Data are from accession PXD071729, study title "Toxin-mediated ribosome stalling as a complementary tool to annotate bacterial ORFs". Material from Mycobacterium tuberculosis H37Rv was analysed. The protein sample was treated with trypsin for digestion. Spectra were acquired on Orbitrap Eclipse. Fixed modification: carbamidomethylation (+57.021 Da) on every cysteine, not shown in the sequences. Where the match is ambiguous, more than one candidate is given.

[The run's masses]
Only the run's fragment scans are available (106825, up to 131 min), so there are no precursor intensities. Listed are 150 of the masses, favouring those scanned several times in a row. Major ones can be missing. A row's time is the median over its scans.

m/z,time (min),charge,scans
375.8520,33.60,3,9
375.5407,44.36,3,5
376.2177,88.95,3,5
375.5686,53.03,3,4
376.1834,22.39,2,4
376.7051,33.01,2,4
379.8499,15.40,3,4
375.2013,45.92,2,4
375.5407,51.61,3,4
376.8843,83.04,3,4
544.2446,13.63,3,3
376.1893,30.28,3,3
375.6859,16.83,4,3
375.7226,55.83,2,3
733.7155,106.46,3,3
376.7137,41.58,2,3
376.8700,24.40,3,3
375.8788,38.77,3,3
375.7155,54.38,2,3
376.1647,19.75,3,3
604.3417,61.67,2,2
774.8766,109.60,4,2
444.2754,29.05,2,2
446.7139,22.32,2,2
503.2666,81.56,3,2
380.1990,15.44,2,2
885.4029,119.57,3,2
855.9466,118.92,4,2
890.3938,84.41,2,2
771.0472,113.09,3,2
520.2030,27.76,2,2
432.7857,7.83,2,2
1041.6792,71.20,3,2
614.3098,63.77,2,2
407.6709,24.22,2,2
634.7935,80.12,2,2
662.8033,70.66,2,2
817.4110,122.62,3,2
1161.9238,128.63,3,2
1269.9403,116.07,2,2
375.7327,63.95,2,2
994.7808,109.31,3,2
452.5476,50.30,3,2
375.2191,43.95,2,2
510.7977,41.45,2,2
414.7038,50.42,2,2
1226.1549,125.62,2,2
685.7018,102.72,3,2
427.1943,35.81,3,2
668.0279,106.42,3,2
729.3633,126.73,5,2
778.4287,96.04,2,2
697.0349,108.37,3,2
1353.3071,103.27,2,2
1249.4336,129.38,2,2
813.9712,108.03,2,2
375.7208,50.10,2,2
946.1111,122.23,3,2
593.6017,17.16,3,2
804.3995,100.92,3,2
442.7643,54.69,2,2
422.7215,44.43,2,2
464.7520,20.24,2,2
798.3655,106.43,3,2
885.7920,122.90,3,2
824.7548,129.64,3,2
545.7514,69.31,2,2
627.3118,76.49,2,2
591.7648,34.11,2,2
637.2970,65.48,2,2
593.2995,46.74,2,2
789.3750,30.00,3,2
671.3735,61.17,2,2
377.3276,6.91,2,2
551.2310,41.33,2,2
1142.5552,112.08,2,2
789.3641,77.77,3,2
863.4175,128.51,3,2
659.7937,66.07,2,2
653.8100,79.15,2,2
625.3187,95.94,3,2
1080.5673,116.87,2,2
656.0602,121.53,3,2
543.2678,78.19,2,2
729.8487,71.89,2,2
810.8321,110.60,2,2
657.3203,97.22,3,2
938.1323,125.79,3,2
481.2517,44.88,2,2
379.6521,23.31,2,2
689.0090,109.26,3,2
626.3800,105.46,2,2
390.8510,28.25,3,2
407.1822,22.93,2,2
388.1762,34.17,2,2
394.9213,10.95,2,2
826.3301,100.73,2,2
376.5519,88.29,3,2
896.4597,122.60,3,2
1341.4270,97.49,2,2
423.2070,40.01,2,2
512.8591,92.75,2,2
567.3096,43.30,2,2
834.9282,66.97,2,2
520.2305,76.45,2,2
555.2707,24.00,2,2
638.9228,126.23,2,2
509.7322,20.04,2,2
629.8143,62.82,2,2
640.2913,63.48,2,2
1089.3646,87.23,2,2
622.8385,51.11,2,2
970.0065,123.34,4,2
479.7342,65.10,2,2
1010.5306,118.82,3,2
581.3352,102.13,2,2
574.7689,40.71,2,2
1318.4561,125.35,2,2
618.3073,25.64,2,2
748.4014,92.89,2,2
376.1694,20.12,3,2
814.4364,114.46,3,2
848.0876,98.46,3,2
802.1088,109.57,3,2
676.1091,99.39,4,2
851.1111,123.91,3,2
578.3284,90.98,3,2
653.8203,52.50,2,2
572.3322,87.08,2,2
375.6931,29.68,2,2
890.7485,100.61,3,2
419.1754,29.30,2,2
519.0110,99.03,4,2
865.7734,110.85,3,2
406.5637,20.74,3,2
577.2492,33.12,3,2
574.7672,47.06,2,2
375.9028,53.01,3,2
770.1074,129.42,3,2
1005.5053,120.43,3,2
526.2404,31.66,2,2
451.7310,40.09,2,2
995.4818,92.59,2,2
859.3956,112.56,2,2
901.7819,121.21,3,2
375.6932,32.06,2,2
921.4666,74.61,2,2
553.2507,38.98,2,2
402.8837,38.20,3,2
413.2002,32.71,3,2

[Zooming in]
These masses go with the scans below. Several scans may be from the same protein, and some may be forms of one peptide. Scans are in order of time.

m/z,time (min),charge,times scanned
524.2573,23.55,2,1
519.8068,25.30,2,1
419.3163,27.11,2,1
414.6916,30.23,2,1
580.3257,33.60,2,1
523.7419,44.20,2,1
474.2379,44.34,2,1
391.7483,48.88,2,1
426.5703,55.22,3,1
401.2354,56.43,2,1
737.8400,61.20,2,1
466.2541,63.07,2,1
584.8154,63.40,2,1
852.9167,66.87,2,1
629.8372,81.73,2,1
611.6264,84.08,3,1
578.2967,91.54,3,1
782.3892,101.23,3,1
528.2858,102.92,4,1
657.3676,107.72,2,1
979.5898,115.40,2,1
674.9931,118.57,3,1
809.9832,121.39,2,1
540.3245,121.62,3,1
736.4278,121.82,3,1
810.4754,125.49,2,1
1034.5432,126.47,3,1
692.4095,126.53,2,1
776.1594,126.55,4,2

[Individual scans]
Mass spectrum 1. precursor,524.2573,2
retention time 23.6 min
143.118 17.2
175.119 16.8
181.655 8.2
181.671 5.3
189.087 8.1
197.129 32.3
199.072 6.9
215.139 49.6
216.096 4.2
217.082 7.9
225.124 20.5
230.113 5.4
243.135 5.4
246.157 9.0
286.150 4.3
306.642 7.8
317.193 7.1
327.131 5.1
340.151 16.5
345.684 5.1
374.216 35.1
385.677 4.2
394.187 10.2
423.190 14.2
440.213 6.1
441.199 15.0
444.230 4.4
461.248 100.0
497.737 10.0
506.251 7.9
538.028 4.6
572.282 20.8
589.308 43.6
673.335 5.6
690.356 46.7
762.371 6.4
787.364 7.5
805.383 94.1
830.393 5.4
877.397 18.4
Marked peaks:
y1	175.119
DT-CO internal	189.087
DT-H2O internal	199.072
a2	215.139
DT internal	217.082
b2-H2O	225.124
TQ internal	230.113
b2	243.135
y2	246.157
y6-H2O²⁺	286.150
y3	317.193
b3-H2O	340.151
y7²⁺	345.684
y4	374.216
y8-H2O²⁺	394.187
b4-H2O	441.199
y5	461.248
y6-NH3	572.282
y6	589.308
y7-NH3	673.335
y7	690.356
y8-H2O	787.364
y8	805.383
Rank 1: ELDTQSGAAR - 99%
Source protein: Probable conserved membrane protein (Rv0199, O53650)

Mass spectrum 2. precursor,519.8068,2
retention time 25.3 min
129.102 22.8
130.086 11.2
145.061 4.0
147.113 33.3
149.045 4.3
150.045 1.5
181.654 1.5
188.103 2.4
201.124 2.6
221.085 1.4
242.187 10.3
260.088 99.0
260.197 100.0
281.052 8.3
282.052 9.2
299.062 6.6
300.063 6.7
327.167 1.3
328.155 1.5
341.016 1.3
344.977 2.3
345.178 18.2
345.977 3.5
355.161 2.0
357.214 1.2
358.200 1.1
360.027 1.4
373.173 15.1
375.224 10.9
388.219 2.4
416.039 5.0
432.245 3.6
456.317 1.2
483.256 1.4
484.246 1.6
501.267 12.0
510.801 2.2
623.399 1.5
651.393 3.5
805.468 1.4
Marked peaks:
y1-H2O	129.102
y1-NH3	130.086
y1	147.113
y4	388.219
prec-H2O²⁺	510.801
a6	623.399
b6	651.393
b8	805.468
Rank 1: QVRPVAPGSK - 90%
Source protein: L-cysteine:1D-myo-inositol 2-amino-2-deoxy-alpha-D-glucopyranoside ligase (mshC, P9WJM9)

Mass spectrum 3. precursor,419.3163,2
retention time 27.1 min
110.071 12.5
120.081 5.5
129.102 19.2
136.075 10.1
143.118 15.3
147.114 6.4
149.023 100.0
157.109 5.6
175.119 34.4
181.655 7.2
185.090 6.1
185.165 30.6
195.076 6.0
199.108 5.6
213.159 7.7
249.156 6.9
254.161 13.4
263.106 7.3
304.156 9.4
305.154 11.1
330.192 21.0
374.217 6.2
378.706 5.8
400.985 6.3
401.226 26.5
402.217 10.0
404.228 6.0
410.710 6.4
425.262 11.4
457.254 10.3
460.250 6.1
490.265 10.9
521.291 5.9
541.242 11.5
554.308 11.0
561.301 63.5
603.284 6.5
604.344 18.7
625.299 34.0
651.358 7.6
Marked peaks: no assignments
Rank 1: no peptide assigned

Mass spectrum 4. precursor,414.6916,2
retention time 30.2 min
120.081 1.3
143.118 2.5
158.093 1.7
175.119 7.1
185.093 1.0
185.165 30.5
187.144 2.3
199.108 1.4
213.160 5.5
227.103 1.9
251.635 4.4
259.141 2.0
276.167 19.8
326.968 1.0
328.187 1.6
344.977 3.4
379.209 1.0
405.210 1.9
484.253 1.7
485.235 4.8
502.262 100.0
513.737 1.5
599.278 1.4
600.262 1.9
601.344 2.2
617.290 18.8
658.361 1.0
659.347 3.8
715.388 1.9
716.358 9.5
Marked peaks: no assignments
Rank 1: no peptide assigned
Part of the spectrum fits: IVDPETR, 2+, precursor 415.22. Ions: y1 175.119, b2 213.160, y2 276.167, b3 328.187, y3 405.210, y4 502.262, y5 617.290, y6 716.358

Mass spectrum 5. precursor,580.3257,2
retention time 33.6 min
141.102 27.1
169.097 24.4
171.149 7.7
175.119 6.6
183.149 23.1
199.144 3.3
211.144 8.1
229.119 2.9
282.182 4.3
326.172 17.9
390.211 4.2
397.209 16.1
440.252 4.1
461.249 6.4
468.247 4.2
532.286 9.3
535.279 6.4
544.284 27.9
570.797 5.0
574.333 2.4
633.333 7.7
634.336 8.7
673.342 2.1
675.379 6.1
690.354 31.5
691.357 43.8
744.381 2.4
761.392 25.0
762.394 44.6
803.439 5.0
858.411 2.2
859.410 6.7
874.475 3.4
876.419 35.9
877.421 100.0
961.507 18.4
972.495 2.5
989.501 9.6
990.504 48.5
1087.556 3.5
Marked peaks:
a2	171.149
y1	175.119
b2	199.144
b5-NH3	468.247
y5	574.333
y6	675.379
y7	803.439
y8	874.475
y9	961.507
Rank 1: VVSAQTAQTVR - 90%
Source protein: Penicillin-binding protein PbpB (pbpB, L0T911)
Apparently also in the isolation window: APIDAGTAASQR, 2+, precursor 579.30. Ions: b2 169.097, b3 282.182, y3 390.211, b4 397.209, y4 461.249, y5 532.286, y6 633.333, y7 690.354, y8 761.392, y9 876.419, y10 989.501

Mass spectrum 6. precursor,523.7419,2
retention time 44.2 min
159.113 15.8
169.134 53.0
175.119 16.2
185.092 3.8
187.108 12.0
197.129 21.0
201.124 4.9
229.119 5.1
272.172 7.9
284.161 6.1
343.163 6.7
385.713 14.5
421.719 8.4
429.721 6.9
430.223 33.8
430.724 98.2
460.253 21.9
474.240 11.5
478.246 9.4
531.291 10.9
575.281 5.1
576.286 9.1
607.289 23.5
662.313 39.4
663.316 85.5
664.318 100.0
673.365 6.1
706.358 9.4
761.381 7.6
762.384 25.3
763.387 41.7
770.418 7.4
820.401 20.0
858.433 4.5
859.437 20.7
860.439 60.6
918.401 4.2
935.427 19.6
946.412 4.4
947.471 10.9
Marked peaks:
y1	175.119
y4	460.253
y5	531.291
Rank 1: GDDDLAEVGR - 90%
Source protein: Dethiobiotin synthetase BioD (bioD, P9WPQ5)
Apparently also in the isolation window: VSPVSDGLDR, 2+, precursor 522.77. Ions: b2 187.108, b3 284.161, y5 575.281, y6 662.313, y7 761.381, y8 858.433

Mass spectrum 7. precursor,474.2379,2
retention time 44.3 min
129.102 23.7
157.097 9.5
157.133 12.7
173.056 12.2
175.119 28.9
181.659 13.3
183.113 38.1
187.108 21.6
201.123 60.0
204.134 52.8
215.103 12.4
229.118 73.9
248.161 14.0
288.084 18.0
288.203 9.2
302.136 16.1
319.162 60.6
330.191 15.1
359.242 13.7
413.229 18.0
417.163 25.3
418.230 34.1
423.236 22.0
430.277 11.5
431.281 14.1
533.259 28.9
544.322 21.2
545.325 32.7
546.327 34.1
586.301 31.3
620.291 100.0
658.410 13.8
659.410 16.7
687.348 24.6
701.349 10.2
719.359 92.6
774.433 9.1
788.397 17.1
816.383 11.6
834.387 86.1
Marked peaks:
y1-H2O	129.102
y2-NH3	187.108
a2	201.123
y2	204.134
DV internal	215.103
b2	229.118
y3-NH3	302.136
y3	319.162
DVSD internal	417.163
y4	418.230
y5	533.259
y6	620.291
y7-H2O	701.349
y7	719.359
y8-H2O	816.383
y8	834.387
Rank 1: LDVSDVDGK - 99%
Source protein: Probable conserved membrane protein (Rv0199, O53650)
Apparently also in the isolation window: DGDLNAAIR, 2+, precursor 472.74. Ions: b2 173.056, y1 175.119, b3 288.084, y2 288.203, y3 359.242, y4 430.277, y5 544.322

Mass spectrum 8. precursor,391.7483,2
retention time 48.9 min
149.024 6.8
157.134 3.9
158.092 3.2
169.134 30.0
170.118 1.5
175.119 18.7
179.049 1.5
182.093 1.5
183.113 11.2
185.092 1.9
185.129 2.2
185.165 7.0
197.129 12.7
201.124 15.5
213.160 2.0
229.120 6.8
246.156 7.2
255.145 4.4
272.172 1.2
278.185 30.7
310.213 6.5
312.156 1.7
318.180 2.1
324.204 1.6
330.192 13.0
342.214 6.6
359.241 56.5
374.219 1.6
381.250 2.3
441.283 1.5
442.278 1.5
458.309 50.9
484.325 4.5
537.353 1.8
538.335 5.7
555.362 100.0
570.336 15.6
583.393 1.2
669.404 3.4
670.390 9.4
Marked peaks:
y1-NH3	158.092
y1	175.119
y2-NH3	255.145
y2	272.172
y5²⁺	278.185
LGIP internal	381.250
y4	442.278
y5-NH3	538.335
y5	555.362
Rank 1: AGVLGIPR - 35% / IVGAGLPR - 25% / something else - 40%

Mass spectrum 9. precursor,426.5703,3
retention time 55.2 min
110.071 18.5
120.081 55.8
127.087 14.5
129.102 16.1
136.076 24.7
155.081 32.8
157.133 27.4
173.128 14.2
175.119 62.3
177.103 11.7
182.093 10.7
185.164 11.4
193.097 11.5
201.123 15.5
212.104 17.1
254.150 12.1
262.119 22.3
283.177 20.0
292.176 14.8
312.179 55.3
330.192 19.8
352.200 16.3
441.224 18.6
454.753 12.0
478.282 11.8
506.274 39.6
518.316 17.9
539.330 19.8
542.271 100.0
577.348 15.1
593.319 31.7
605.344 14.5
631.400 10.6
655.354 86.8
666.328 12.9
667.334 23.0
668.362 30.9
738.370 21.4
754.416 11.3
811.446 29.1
Marked peaks:
H immonium	110.071
GP-CO internal	127.087
GP internal	155.081
y1	175.119
b2-H2O	182.093
GPG internal	212.104
PGV internal	254.150
y2	312.179
b4-H2O	352.200
y3	441.224
y8²⁺	454.753
b6-H2O	506.274
y4	542.271
b7-H2O	605.344
y5	655.354
y7	811.446
Rank 1: QALGPGVITEHR - 99%
Source protein: Conserved protein (Rv0310c, O07237)

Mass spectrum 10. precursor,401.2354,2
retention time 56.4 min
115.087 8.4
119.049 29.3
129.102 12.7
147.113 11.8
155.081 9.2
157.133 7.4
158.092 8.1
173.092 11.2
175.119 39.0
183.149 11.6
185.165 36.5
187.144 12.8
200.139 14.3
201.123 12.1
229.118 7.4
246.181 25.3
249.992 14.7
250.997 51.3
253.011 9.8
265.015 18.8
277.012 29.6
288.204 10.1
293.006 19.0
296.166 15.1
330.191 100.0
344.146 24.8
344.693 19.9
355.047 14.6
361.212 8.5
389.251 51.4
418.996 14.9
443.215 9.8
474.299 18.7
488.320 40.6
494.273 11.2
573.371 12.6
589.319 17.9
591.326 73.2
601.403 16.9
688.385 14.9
Marked peaks:
y1-NH3	158.092
y1	175.119
a2	183.149
y5²⁺	296.166
y6²⁺	344.693
y4	494.273
y5	591.326
y6	688.385
Rank 1: LPPFATR - 95%
Source protein: Probable conserved membrane protein (Rv0199, O53650)

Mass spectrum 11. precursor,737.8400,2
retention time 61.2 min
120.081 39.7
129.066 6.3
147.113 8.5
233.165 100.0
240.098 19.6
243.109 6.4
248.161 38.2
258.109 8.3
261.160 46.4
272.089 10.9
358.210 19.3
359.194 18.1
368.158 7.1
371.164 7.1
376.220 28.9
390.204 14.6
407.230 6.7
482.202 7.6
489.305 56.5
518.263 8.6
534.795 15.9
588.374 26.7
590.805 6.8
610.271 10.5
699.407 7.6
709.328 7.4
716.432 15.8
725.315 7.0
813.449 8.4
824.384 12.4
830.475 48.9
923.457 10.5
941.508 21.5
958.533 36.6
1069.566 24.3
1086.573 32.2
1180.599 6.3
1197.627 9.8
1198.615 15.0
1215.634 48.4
Marked peaks:
y1	147.113
b3-H2O	272.089
y6	725.315
y7	824.384
y8	923.457
Rank 1: SDSVYVVDYDNAK - 90%
Source protein: Probable conserved membrane protein (Rv3524, I6X7J6)
Apparently also in the isolation window: FLEQQNQVLQTK, 2+, precursor 738.40. Ions: y2 248.161, b2 261.160, y3 376.220, b3 390.204, y4 489.305, b4 518.263, y5 588.374, y6 716.432, y7 830.475, y8 958.533, y10 1215.634

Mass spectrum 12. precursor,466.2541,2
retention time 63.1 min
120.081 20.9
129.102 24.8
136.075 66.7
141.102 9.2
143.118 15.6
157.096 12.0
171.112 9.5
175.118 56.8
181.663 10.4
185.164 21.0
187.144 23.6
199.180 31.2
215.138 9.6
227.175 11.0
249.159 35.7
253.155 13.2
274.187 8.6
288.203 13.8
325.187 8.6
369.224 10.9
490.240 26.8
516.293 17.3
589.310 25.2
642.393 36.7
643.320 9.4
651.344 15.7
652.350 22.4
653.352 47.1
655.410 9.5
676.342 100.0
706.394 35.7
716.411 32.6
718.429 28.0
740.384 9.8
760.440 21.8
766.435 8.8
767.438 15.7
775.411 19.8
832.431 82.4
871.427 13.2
Marked peaks:
a2	129.102
b2	157.096
y1	175.118
b4-H2O	325.187
y3	490.240
y4	589.310
y5	676.342
y6	775.411
y7	832.431
Rank 1: VGVSVWER - 99%
Source protein: Conserved protein (Rv2991, O53240)

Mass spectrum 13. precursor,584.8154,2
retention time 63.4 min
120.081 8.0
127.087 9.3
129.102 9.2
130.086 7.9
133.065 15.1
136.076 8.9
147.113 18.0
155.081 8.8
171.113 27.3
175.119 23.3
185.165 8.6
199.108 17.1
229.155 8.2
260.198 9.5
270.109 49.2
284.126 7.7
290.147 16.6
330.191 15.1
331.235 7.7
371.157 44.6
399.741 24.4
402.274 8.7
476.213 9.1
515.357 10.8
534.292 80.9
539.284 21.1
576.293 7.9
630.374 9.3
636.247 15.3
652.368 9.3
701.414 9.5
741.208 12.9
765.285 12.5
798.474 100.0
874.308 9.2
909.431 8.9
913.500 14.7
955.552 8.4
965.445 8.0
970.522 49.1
Marked peaks:
PG-CO internal	127.087
y1-H2O	129.102
y1-NH3	130.086
y1	147.113
PG internal	155.081
a2	171.113
b2	199.108
y2	260.198
PGD internal	270.109
DPA internal	284.126
y3	331.235
b4	371.157
y8²⁺	399.741
y4	402.274
y5	515.357
y11²⁺	534.292
PADIAA internal	539.284
y7	701.414
y8	798.474
b10	909.431
y9	913.500
y10	970.522
Rank 1: TPGDPADIAAIK - 99%
Source protein: Conserved protein (Rv0310c, O07237)

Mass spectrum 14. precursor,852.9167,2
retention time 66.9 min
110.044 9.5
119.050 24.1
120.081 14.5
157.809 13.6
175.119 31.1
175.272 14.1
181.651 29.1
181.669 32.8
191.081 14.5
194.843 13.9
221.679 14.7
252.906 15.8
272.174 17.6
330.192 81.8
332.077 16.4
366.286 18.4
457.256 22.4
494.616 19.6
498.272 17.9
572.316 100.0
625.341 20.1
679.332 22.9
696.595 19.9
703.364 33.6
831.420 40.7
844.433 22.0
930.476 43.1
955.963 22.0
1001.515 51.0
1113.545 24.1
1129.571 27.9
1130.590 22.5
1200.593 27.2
Marked peaks:
y1	175.119
y5-H2O	457.256
y6	572.316
y7	703.364
y9	930.476
y10	1001.515
y11	1129.571
y12	1200.593
Rank 1: EITCAQANLMPATAGR with an M+1 precursor - 90%
Source protein: Alpha-keto-acid decarboxylase (kdc, P9WG37)

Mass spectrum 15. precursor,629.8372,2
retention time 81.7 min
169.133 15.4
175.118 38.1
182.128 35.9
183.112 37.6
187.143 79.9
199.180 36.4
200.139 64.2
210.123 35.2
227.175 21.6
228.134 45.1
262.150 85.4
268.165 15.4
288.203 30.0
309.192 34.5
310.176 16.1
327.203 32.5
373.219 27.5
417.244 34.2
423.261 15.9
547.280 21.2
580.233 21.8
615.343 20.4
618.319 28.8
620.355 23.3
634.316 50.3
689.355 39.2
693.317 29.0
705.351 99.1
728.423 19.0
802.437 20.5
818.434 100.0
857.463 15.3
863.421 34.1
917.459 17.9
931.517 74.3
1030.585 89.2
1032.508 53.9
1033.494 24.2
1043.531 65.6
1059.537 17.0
Marked peaks:
y1	175.118
a2	199.180
b2	227.175
y2	288.203
y6	618.319
y7	689.355
y8	802.437
y9	917.459
Rank 1: LLDDLAGESGLR - 99%
Source protein: Probable enoyl-CoA hydratase EchA18 (Enoyl hydrase) (Unsaturated acyl-CoA hydratase) (Crotonase) (echA18, O50402)
Apparently also in the isolation window: QVVILASGLDSR, 2+, precursor 629.36. Ions: b2 228.134, y2 262.150, b3 327.203, y5 547.280, y6 634.316, y7 705.351, y8 818.434, y9 931.517, y10 1030.585

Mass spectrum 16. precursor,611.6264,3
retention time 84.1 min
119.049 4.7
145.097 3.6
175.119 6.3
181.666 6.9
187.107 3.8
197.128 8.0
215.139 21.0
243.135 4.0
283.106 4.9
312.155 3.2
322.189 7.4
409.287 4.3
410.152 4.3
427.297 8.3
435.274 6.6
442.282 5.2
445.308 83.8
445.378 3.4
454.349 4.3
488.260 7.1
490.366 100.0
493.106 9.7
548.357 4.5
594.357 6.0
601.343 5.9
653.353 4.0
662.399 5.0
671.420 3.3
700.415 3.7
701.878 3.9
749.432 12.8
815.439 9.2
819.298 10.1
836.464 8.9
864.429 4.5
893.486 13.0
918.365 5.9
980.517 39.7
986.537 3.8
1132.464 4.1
Marked peaks:
y1	175.119
b6²⁺	410.152
y4	488.260
y5	601.343
y6	700.415
y7	815.439
b6	819.298
b7	918.365
b9	1132.464
Rank 1: CEREEDVVDVINQAR with an M+1 precursor - 90%
Source protein: Acetolactate synthase large subunit IlvB1 (ilvB1, P9WG41)
Apparently also in the isolation window: ELSGSSNLLFR, 2+, precursor 611.83. Ions: b2 243.135, y2 322.189, y3 435.274, y4 548.357, y5 662.399, y6 749.432, y7 836.464, y8 893.486, y9 980.517

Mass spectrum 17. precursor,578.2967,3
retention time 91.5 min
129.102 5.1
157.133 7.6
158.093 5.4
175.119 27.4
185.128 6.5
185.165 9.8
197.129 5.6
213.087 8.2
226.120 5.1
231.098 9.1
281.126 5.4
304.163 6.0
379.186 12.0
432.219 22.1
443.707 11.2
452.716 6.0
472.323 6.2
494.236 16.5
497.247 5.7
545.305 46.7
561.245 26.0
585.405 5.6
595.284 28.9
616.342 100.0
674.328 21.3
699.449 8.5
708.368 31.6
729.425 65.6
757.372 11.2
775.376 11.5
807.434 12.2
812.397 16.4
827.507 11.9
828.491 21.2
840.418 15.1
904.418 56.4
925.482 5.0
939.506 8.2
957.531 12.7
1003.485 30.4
Marked peaks: no assignments
Rank 1: unknown
Part of the spectrum fits: M[Oxidation]RQEITEVIALQER, 3+, precursor 577.97. Ions: y1 175.119, y2 304.163, y3 432.219, y4 545.305, b4 561.245, y5 616.342, b5 674.328, y6 729.425, b6 775.376, y7 828.491, b7 904.418, y8 957.531, b8 1003.485

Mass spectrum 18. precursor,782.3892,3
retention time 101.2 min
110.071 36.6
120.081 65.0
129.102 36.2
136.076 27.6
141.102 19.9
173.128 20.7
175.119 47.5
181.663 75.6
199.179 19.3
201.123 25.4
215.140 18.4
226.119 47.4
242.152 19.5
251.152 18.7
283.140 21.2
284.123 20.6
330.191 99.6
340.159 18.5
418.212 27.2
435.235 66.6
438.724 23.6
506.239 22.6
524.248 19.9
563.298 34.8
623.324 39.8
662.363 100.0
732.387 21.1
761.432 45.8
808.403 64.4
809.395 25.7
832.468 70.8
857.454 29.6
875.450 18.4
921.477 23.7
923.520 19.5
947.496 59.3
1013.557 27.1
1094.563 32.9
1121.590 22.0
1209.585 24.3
Marked peaks:
H immonium	110.071
F immonium	120.081
Y immonium	136.076
TV-CO internal	173.128
y1	175.119
TV internal	201.123
QP internal	226.119
QL internal	242.152
b2	251.152
y3-NH3	418.212
y3	435.235
b5-H2O	506.239
b5	524.248
y4	563.298
y5	662.363
y6	761.432
b8	808.403
y7	832.468
b9	921.477
y8	947.496
y9	1094.563
y10	1209.585
Rank 1: LHDGTVGQLNTDFDAVVQPYR - 99%
Source protein: Probable conserved membrane protein (Rv0199, O53650)

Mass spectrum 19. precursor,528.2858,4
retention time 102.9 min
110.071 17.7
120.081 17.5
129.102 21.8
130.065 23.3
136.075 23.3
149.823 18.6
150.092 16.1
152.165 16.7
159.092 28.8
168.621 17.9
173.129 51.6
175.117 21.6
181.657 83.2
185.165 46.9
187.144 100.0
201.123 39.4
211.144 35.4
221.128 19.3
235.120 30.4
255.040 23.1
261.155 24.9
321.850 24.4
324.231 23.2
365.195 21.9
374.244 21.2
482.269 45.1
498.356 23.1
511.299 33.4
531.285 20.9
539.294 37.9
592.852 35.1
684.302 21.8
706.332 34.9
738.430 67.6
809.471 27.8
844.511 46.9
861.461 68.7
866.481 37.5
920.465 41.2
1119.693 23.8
Marked peaks:
H immonium	110.071
y1-H2O	129.102
W immonium	159.092
a2	187.144
y2	261.155
y10³⁺	321.850
HLN internal	365.195
y3	374.244
y10²⁺	482.269
y4	511.299
y12²⁺	539.294
PHEVGW internal	706.332
y7	738.430
y8	809.471
y9	866.481
b8	920.465
Rank 1: TIPHEVGWIGGPGAGAVHLNK - 90%
Source protein: Conserved protein (Rv0811c, I6X9V3)

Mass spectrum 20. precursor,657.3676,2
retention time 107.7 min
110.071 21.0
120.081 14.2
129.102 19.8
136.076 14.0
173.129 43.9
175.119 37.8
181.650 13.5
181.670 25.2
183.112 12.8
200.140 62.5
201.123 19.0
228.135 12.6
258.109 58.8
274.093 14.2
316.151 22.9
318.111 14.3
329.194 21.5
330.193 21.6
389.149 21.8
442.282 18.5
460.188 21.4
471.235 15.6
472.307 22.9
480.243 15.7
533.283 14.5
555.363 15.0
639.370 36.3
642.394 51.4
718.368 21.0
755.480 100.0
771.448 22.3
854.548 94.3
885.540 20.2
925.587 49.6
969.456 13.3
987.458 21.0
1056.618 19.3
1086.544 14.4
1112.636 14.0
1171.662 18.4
Marked peaks:
LS-CO internal	173.129
y1	175.119
LS-H2O internal	183.112
LS internal	201.123
b3	258.109
ADM internal	318.111
y3	329.194
b4	389.149
y4	442.282
b5	460.188
y5	555.363
y6	642.394
y7	755.480
y8	854.548
y9	925.587
y10	1056.618
y11	1171.662
Rank 1: AADMAVLSLLGPR - 99%
Source protein: Conserved protein (Rv0811c, I6X9V3)

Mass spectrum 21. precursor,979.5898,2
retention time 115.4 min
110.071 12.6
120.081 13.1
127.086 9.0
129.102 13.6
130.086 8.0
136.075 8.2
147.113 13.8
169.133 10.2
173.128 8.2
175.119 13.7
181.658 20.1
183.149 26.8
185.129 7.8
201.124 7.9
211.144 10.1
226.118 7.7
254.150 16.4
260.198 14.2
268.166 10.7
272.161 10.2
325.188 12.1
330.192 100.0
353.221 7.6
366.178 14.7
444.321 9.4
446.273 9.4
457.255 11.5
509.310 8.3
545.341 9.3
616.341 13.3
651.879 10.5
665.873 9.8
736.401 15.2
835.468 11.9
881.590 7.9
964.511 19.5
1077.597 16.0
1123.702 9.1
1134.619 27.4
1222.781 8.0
Marked peaks:
H immonium	110.071
y1-H2O	129.102
y1-NH3	130.086
y1	147.113
TV-CO internal	173.128
AL internal	185.129
TV internal	201.124
b3-H2O	254.150
y2	260.198
LGP internal	268.166
b3	272.161
GPVA internal	325.188
b4-H2O	353.221
VEH internal	366.178
y4	444.321
b12²⁺	616.341
b13²⁺	665.873
b7	736.401
b8	835.468
y9	881.590
b9	964.511
b10	1077.597
y11	1123.702
b11	1134.619
y12	1222.781
Rank 1: LGTVVEHVELGPVALALLK - 99%
Source protein: Conserved protein (Rv0811c, I6X9V3)

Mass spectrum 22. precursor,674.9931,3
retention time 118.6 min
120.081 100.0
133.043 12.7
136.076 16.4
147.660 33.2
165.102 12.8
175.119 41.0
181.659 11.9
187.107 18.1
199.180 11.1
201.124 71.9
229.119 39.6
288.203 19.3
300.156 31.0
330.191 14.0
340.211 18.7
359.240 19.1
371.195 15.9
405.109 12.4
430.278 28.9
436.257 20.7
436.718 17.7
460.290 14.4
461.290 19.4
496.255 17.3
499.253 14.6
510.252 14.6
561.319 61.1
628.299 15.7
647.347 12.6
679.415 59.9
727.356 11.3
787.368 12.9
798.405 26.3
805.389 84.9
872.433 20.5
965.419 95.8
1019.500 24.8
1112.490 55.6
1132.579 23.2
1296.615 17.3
Marked peaks:
F immonium	120.081
C(cam) immonium	133.043
y1	175.119
a2	201.124
b2	229.119
y2	288.203
b3	300.156
y3	359.240
AEVA internal	371.195
CED internal	405.109
y4	430.278
b5	499.253
y5	561.319
b6	628.299
b8	798.405
y7	805.389
y8	965.419
y9	1112.490
y11	1296.615
Rank 1: DLAQAEVALFCEDMAALR - 99%
Source protein: L-cysteine:1D-myo-inositol 2-amino-2-deoxy-alpha-D-glucopyranoside ligase (mshC, P9WJM9)

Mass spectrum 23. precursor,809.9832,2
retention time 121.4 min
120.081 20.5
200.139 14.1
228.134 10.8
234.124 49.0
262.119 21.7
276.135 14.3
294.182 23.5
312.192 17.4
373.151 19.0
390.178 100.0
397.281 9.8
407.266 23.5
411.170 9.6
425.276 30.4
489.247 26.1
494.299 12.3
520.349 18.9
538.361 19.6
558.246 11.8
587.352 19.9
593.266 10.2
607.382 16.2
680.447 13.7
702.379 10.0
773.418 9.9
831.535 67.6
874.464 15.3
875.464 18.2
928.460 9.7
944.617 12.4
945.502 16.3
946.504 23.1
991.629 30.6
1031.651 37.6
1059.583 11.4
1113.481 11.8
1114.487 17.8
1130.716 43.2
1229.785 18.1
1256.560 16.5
Marked peaks:
F immonium	120.081
QV-CO internal	200.139
QV internal	228.134
a2	234.124
b2	262.119
FQ internal	276.135
y2	294.182
IPT internal	312.192
b3-NH3	373.151
b3	390.178
y3	407.266
IPTL internal	425.276
b4	489.247
y4	520.349
PTLIL internal	538.361
y7	831.535
y8	944.617
y9	1031.651
y10	1130.716
y11	1229.785
Rank 1: NFQVVSIPTLILFK - 99%
Source protein: Thioredoxin (trxA, P9WG67)
Apparently also in the isolation window: VPNPGEFADADAALLATADGLLER, 3+, precursor 809.41. Ions: y5 587.352, y6 702.379, y7 773.418, y8 874.464, y9 945.502, b11 1113.481

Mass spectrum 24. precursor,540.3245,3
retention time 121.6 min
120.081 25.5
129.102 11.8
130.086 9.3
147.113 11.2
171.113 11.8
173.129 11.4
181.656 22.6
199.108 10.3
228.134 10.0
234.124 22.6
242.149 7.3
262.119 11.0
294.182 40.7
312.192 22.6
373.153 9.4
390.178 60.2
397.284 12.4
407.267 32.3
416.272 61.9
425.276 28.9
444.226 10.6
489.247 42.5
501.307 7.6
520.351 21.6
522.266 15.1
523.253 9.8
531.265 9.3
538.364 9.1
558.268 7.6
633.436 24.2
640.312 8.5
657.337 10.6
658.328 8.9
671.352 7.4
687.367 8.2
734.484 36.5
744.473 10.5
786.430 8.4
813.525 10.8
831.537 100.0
Same neutral mass as scan 23, in a different charge state and at about the same time. The peaks in common include that scan's b2, b3, b4, y2, y3, y4 and y7.
Marked peaks:
F immonium	120.081
y1-H2O	129.102
y1-NH3	130.086
y1	147.113
PT-CO internal	171.113
PT internal	199.108
QV internal	228.134
a2	234.124
b2	262.119
y2	294.182
IPT internal	312.192
b3-NH3	373.153
b3	390.178
y3	407.267
y7²⁺	416.272
IPTL internal	425.276
b4	489.247
y4	520.351
PTLIL internal	538.364
y5	633.436
b6-H2O	657.337
b6-NH3	658.328
y6	734.484
y7-H2O	813.525
y7	831.537
Rank 1: NFQVVSIPTLILFK - 99%
Source protein: Thioredoxin (trxA, P9WG67)

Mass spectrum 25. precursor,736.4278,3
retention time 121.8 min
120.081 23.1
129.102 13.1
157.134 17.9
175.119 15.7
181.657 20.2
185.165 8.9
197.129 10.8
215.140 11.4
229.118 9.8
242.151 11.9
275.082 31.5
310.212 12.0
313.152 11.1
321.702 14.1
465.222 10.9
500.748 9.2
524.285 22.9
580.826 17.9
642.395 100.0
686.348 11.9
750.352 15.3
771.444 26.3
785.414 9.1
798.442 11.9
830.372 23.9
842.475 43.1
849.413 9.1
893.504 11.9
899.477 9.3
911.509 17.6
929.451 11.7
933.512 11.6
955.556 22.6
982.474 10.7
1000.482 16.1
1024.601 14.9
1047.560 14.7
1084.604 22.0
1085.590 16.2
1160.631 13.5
Marked peaks:
y1	175.119
b2-H2O	197.129
b2	215.140
VE internal	229.118
b3-H2O	310.212
y6²⁺	321.702
y6	642.395
y7	771.444
b9	798.442
y8	842.475
b10-H2O	893.504
b10	911.509
y9	955.556
b11	1024.601
y10	1084.604
Rank 1: LTLVEGAGGLLVELAEPGVTLR - 90%
Source protein: Dethiobiotin synthetase BioD (bioD, P9WPQ5)

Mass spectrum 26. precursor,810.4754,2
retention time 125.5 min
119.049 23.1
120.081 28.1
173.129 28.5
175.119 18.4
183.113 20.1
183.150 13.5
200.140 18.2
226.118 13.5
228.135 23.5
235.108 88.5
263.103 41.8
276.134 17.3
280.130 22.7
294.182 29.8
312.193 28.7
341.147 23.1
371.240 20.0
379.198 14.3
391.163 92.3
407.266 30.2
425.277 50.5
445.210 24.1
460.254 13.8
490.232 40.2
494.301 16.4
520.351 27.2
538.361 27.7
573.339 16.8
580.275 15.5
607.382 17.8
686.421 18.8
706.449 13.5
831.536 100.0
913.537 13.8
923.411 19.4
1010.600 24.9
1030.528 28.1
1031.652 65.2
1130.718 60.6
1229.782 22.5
Against scan 23, the neutral mass is about 0.98 Da heavier. Recurring here: that scan's y2, y3, y4, y7, y9, y10 and y11. Moved by the same mass: that scan's b2 to 263.103, b3 to 391.163, b4 to 490.232.
Marked peaks:
F immonium	120.081
QV-CO internal	200.140
QV internal	228.135
a2	235.108
b2	263.103
FQ internal	276.134
y2	294.182
IPT internal	312.193
b3	391.163
y3	407.266
IPTL internal	425.277
b4	490.232
y4	520.351
PTLIL internal	538.361
y7	831.536
y9	1031.652
y10	1130.718
y11	1229.782
Rank 1: N[Deamidated]FQVVSIPTLILFK - 98%
Source protein: Thioredoxin (trxA, P9WG67)

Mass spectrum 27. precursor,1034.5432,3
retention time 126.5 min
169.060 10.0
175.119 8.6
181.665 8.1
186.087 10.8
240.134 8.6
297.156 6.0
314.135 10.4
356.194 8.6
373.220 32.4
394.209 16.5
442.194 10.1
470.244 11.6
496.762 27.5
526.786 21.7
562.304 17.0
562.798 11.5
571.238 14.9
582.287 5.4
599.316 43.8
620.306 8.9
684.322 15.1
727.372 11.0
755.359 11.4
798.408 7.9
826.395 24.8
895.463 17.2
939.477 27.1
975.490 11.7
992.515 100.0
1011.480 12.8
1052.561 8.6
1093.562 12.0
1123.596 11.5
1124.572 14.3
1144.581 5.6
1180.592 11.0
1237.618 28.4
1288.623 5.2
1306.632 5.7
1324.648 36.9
Marked peaks:
b2-NH3	169.060
y1	175.119
b2	186.087
PAQ internal	297.156
PTD internal	314.135
y3-NH3	356.194
y3	373.220
PPAQ internal	394.209
QPTD internal	442.194
y9²⁺	496.762
PTDQE internal	571.238
y5-NH3	582.287
y5	599.316
PPAQPE internal	620.306
PTDQEL internal	684.322
y6	727.372
y7	798.408
y8	895.463
y9-NH3	975.490
y9	992.515
b10	1011.480
y10	1093.562
y11	1180.592
y13-H2O	1306.632
y13	1324.648
Rank 1: GQPTDQELAALIAVLGSISGSTPPAQPEPTR - 90%
Source protein: Biotin-dependent acetyl-/propionyl-coenzyme A carboxylase epsilon subunit (accE5, P96886)

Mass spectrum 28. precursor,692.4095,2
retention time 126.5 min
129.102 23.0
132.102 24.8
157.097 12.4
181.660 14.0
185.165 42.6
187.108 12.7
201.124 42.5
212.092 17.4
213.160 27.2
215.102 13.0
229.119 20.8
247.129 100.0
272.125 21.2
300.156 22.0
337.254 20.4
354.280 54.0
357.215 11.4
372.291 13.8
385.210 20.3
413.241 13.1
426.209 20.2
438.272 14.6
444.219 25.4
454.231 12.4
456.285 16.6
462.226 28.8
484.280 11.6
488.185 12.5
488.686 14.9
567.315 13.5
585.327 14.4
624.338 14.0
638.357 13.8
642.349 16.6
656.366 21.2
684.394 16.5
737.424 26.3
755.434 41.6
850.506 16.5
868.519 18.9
Marked peaks:
GV-CO internal	129.102
y1	132.102
GV internal	157.097
a2	185.165
VD-CO internal	187.108
b2	213.160
VD internal	215.102
y2-H2O	229.119
y2	247.129
GVD internal	272.125
AID internal	300.156
ATAI internal	357.215
y4-H2O	385.210
IDAL internal	413.241
b5-H2O	438.272
b5	456.285
b7	684.394
b8-H2O	737.424
b8	755.434
b9-H2O	850.506
b9	868.519
Rank 1: LVATAIDALLGVDL - 99%
Source protein: L-cysteine:1D-myo-inositol 2-amino-2-deoxy-alpha-D-glucopyranoside ligase (mshC, P9WJM9)

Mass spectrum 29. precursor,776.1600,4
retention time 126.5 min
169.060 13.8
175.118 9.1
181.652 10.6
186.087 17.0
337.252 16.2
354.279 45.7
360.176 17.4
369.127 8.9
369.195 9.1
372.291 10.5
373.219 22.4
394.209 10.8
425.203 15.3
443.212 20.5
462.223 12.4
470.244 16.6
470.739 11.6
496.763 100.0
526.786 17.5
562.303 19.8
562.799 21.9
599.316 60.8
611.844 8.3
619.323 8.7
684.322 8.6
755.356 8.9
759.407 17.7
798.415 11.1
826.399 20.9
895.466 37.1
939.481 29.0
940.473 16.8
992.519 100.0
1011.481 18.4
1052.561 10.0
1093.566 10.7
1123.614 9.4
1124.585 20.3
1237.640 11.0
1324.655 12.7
Same neutral mass as scan 27, at another charge and at about the same time. The peaks in common include that scan's y3, y5, y7, y8, y9, y9²⁺, y10 and y13.
Marked peaks:
b2-NH3	169.060
y1	175.118
b2	186.087
y3	373.219
PPAQ internal	394.209
PEPT internal	425.203
y9²⁺	496.763
y5	599.316
y12²⁺	619.323
PTDQEL internal	684.322
y7	798.415
y8	895.466
y9	992.519
b10	1011.481
y10	1093.566
b12	1237.640
y13	1324.655
Rank 1: GQPTDQELAALIAVLGSISGSTPPAQPEPTR - 90%
Source protein: Biotin-dependent acetyl-/propionyl-coenzyme A carboxylase epsilon subunit (accE5, P96886)

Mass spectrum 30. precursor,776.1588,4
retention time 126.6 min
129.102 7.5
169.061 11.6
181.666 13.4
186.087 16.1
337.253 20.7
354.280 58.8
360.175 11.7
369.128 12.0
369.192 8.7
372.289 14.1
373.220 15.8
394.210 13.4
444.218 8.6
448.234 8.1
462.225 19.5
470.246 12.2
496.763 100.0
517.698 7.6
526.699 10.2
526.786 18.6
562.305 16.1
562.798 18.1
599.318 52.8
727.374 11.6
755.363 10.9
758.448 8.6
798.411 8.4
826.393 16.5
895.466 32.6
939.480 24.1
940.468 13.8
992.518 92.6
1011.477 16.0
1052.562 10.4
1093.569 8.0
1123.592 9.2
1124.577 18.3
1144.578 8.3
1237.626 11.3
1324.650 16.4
Same neutral mass as scan 27, in a different charge state and at about the same time. Shared peaks include that scan's y5, y6, y7, y8, y9, y9²⁺, y10 and y13.
Marked peaks:
b2-NH3	169.061
b2	186.087
y3	373.220
PPAQ internal	394.210
y8²⁺	448.234
y9²⁺	496.763
y5	599.318
y6	727.374
y7	798.411
y8	895.466
y9	992.518
b10	1011.477
y10	1093.569
y13	1324.650
Rank 1: GQPTDQELAALIAVLGSISGSTPPAQPEPTR - 90%
Source protein: Biotin-dependent acetyl-/propionyl-coenzyme A carboxylase epsilon subunit (accE5, P96886)

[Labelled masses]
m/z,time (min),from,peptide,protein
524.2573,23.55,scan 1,ELDTQSGAAR,Probable conserved membrane protein (O53650)
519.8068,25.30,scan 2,QVRPVAPGSK,mshC
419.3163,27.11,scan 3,no label,-
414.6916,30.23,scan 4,no label,-
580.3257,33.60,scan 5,VVSAQTAQTVR,pbpB
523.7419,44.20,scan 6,GDDDLAEVGR,bioD
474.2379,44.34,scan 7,LDVSDVDGK,Probable conserved membrane protein (O53650)
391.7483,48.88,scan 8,AGVLGIPR (only a guess),-
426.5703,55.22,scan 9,QALGPGVITEHR,Conserved protein (O07237)
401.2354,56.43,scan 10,LPPFATR,Probable conserved membrane protein (O53650)
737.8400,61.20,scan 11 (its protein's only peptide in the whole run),SDSVYVVDYDNAK,Probable conserved membrane protein (I6X7J6) (rests on one peptide)
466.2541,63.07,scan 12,VGVSVWER,Conserved protein (O53240)
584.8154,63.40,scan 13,TPGDPADIAAIK,Conserved protein (O07237)
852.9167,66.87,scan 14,EITCAQANLMPATAGR with an M+1 precursor,kdc
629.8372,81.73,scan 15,LLDDLAGESGLR,echA18
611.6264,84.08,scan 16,CEREEDVVDVINQAR with an M+1 precursor,ilvB1
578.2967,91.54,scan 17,no label,-
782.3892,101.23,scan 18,LHDGTVGQLNTDFDAVVQPYR,Probable conserved membrane protein (O53650)
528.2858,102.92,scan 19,TIPHEVGWIGGPGAGAVHLNK,Conserved protein (I6X9V3)
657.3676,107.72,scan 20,AADMAVLSLLGPR,Conserved protein (I6X9V3)
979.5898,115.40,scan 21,LGTVVEHVELGPVALALLK,Conserved protein (I6X9V3)
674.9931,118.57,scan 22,DLAQAEVALFCEDMAALR,mshC
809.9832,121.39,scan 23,NFQVVSIPTLILFK,trxA
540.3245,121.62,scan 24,NFQVVSIPTLILFK,trxA
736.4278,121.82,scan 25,LTLVEGAGGLLVELAEPGVTLR,bioD
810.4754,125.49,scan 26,N[Deamidated]FQVVSIPTLILFK,trxA
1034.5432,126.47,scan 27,GQPTDQELAALIAVLGSISGSTPPAQPEPTR,accE5
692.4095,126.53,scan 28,LVATAIDALLGVDL,mshC
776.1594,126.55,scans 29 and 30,GQPTDQELAALIAVLGSISGSTPPAQPEPTR,accE5

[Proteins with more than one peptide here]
- Scans 1, 7, 10 and 18: 4 peptides of Probable conserved membrane protein (Rv0199, O53650). These scans cover residues 106-126, 151-160, 167-173 and 201-209 of its 219 residues.
- Scans 2, 22 and 28: 3 peptides of L-cysteine:1D-myo-inositol 2-amino-2-deoxy-alpha-D-glucopyranoside ligase (mshC, P9WJM9). These scans cover residues 28-37, 102-119 and 401-414 of its 414 residues.
- Scans 6 and 25: 2 peptides of Dethiobiotin synthetase BioD (bioD, P9WPQ5). These scans cover residues 46-55 and 104-125 of its 226 residues.
- Scans 9 and 13: 2 peptides of Conserved protein (Rv0310c, O07237). These scans cover residues 8-19 and 71-82 of its 163 residues.
- Scans 19, 20 and 21: 3 peptides of Conserved protein (Rv0811c, I6X9V3). These scans cover residues 125-137, 233-253 and 303-321 of its 368 residues.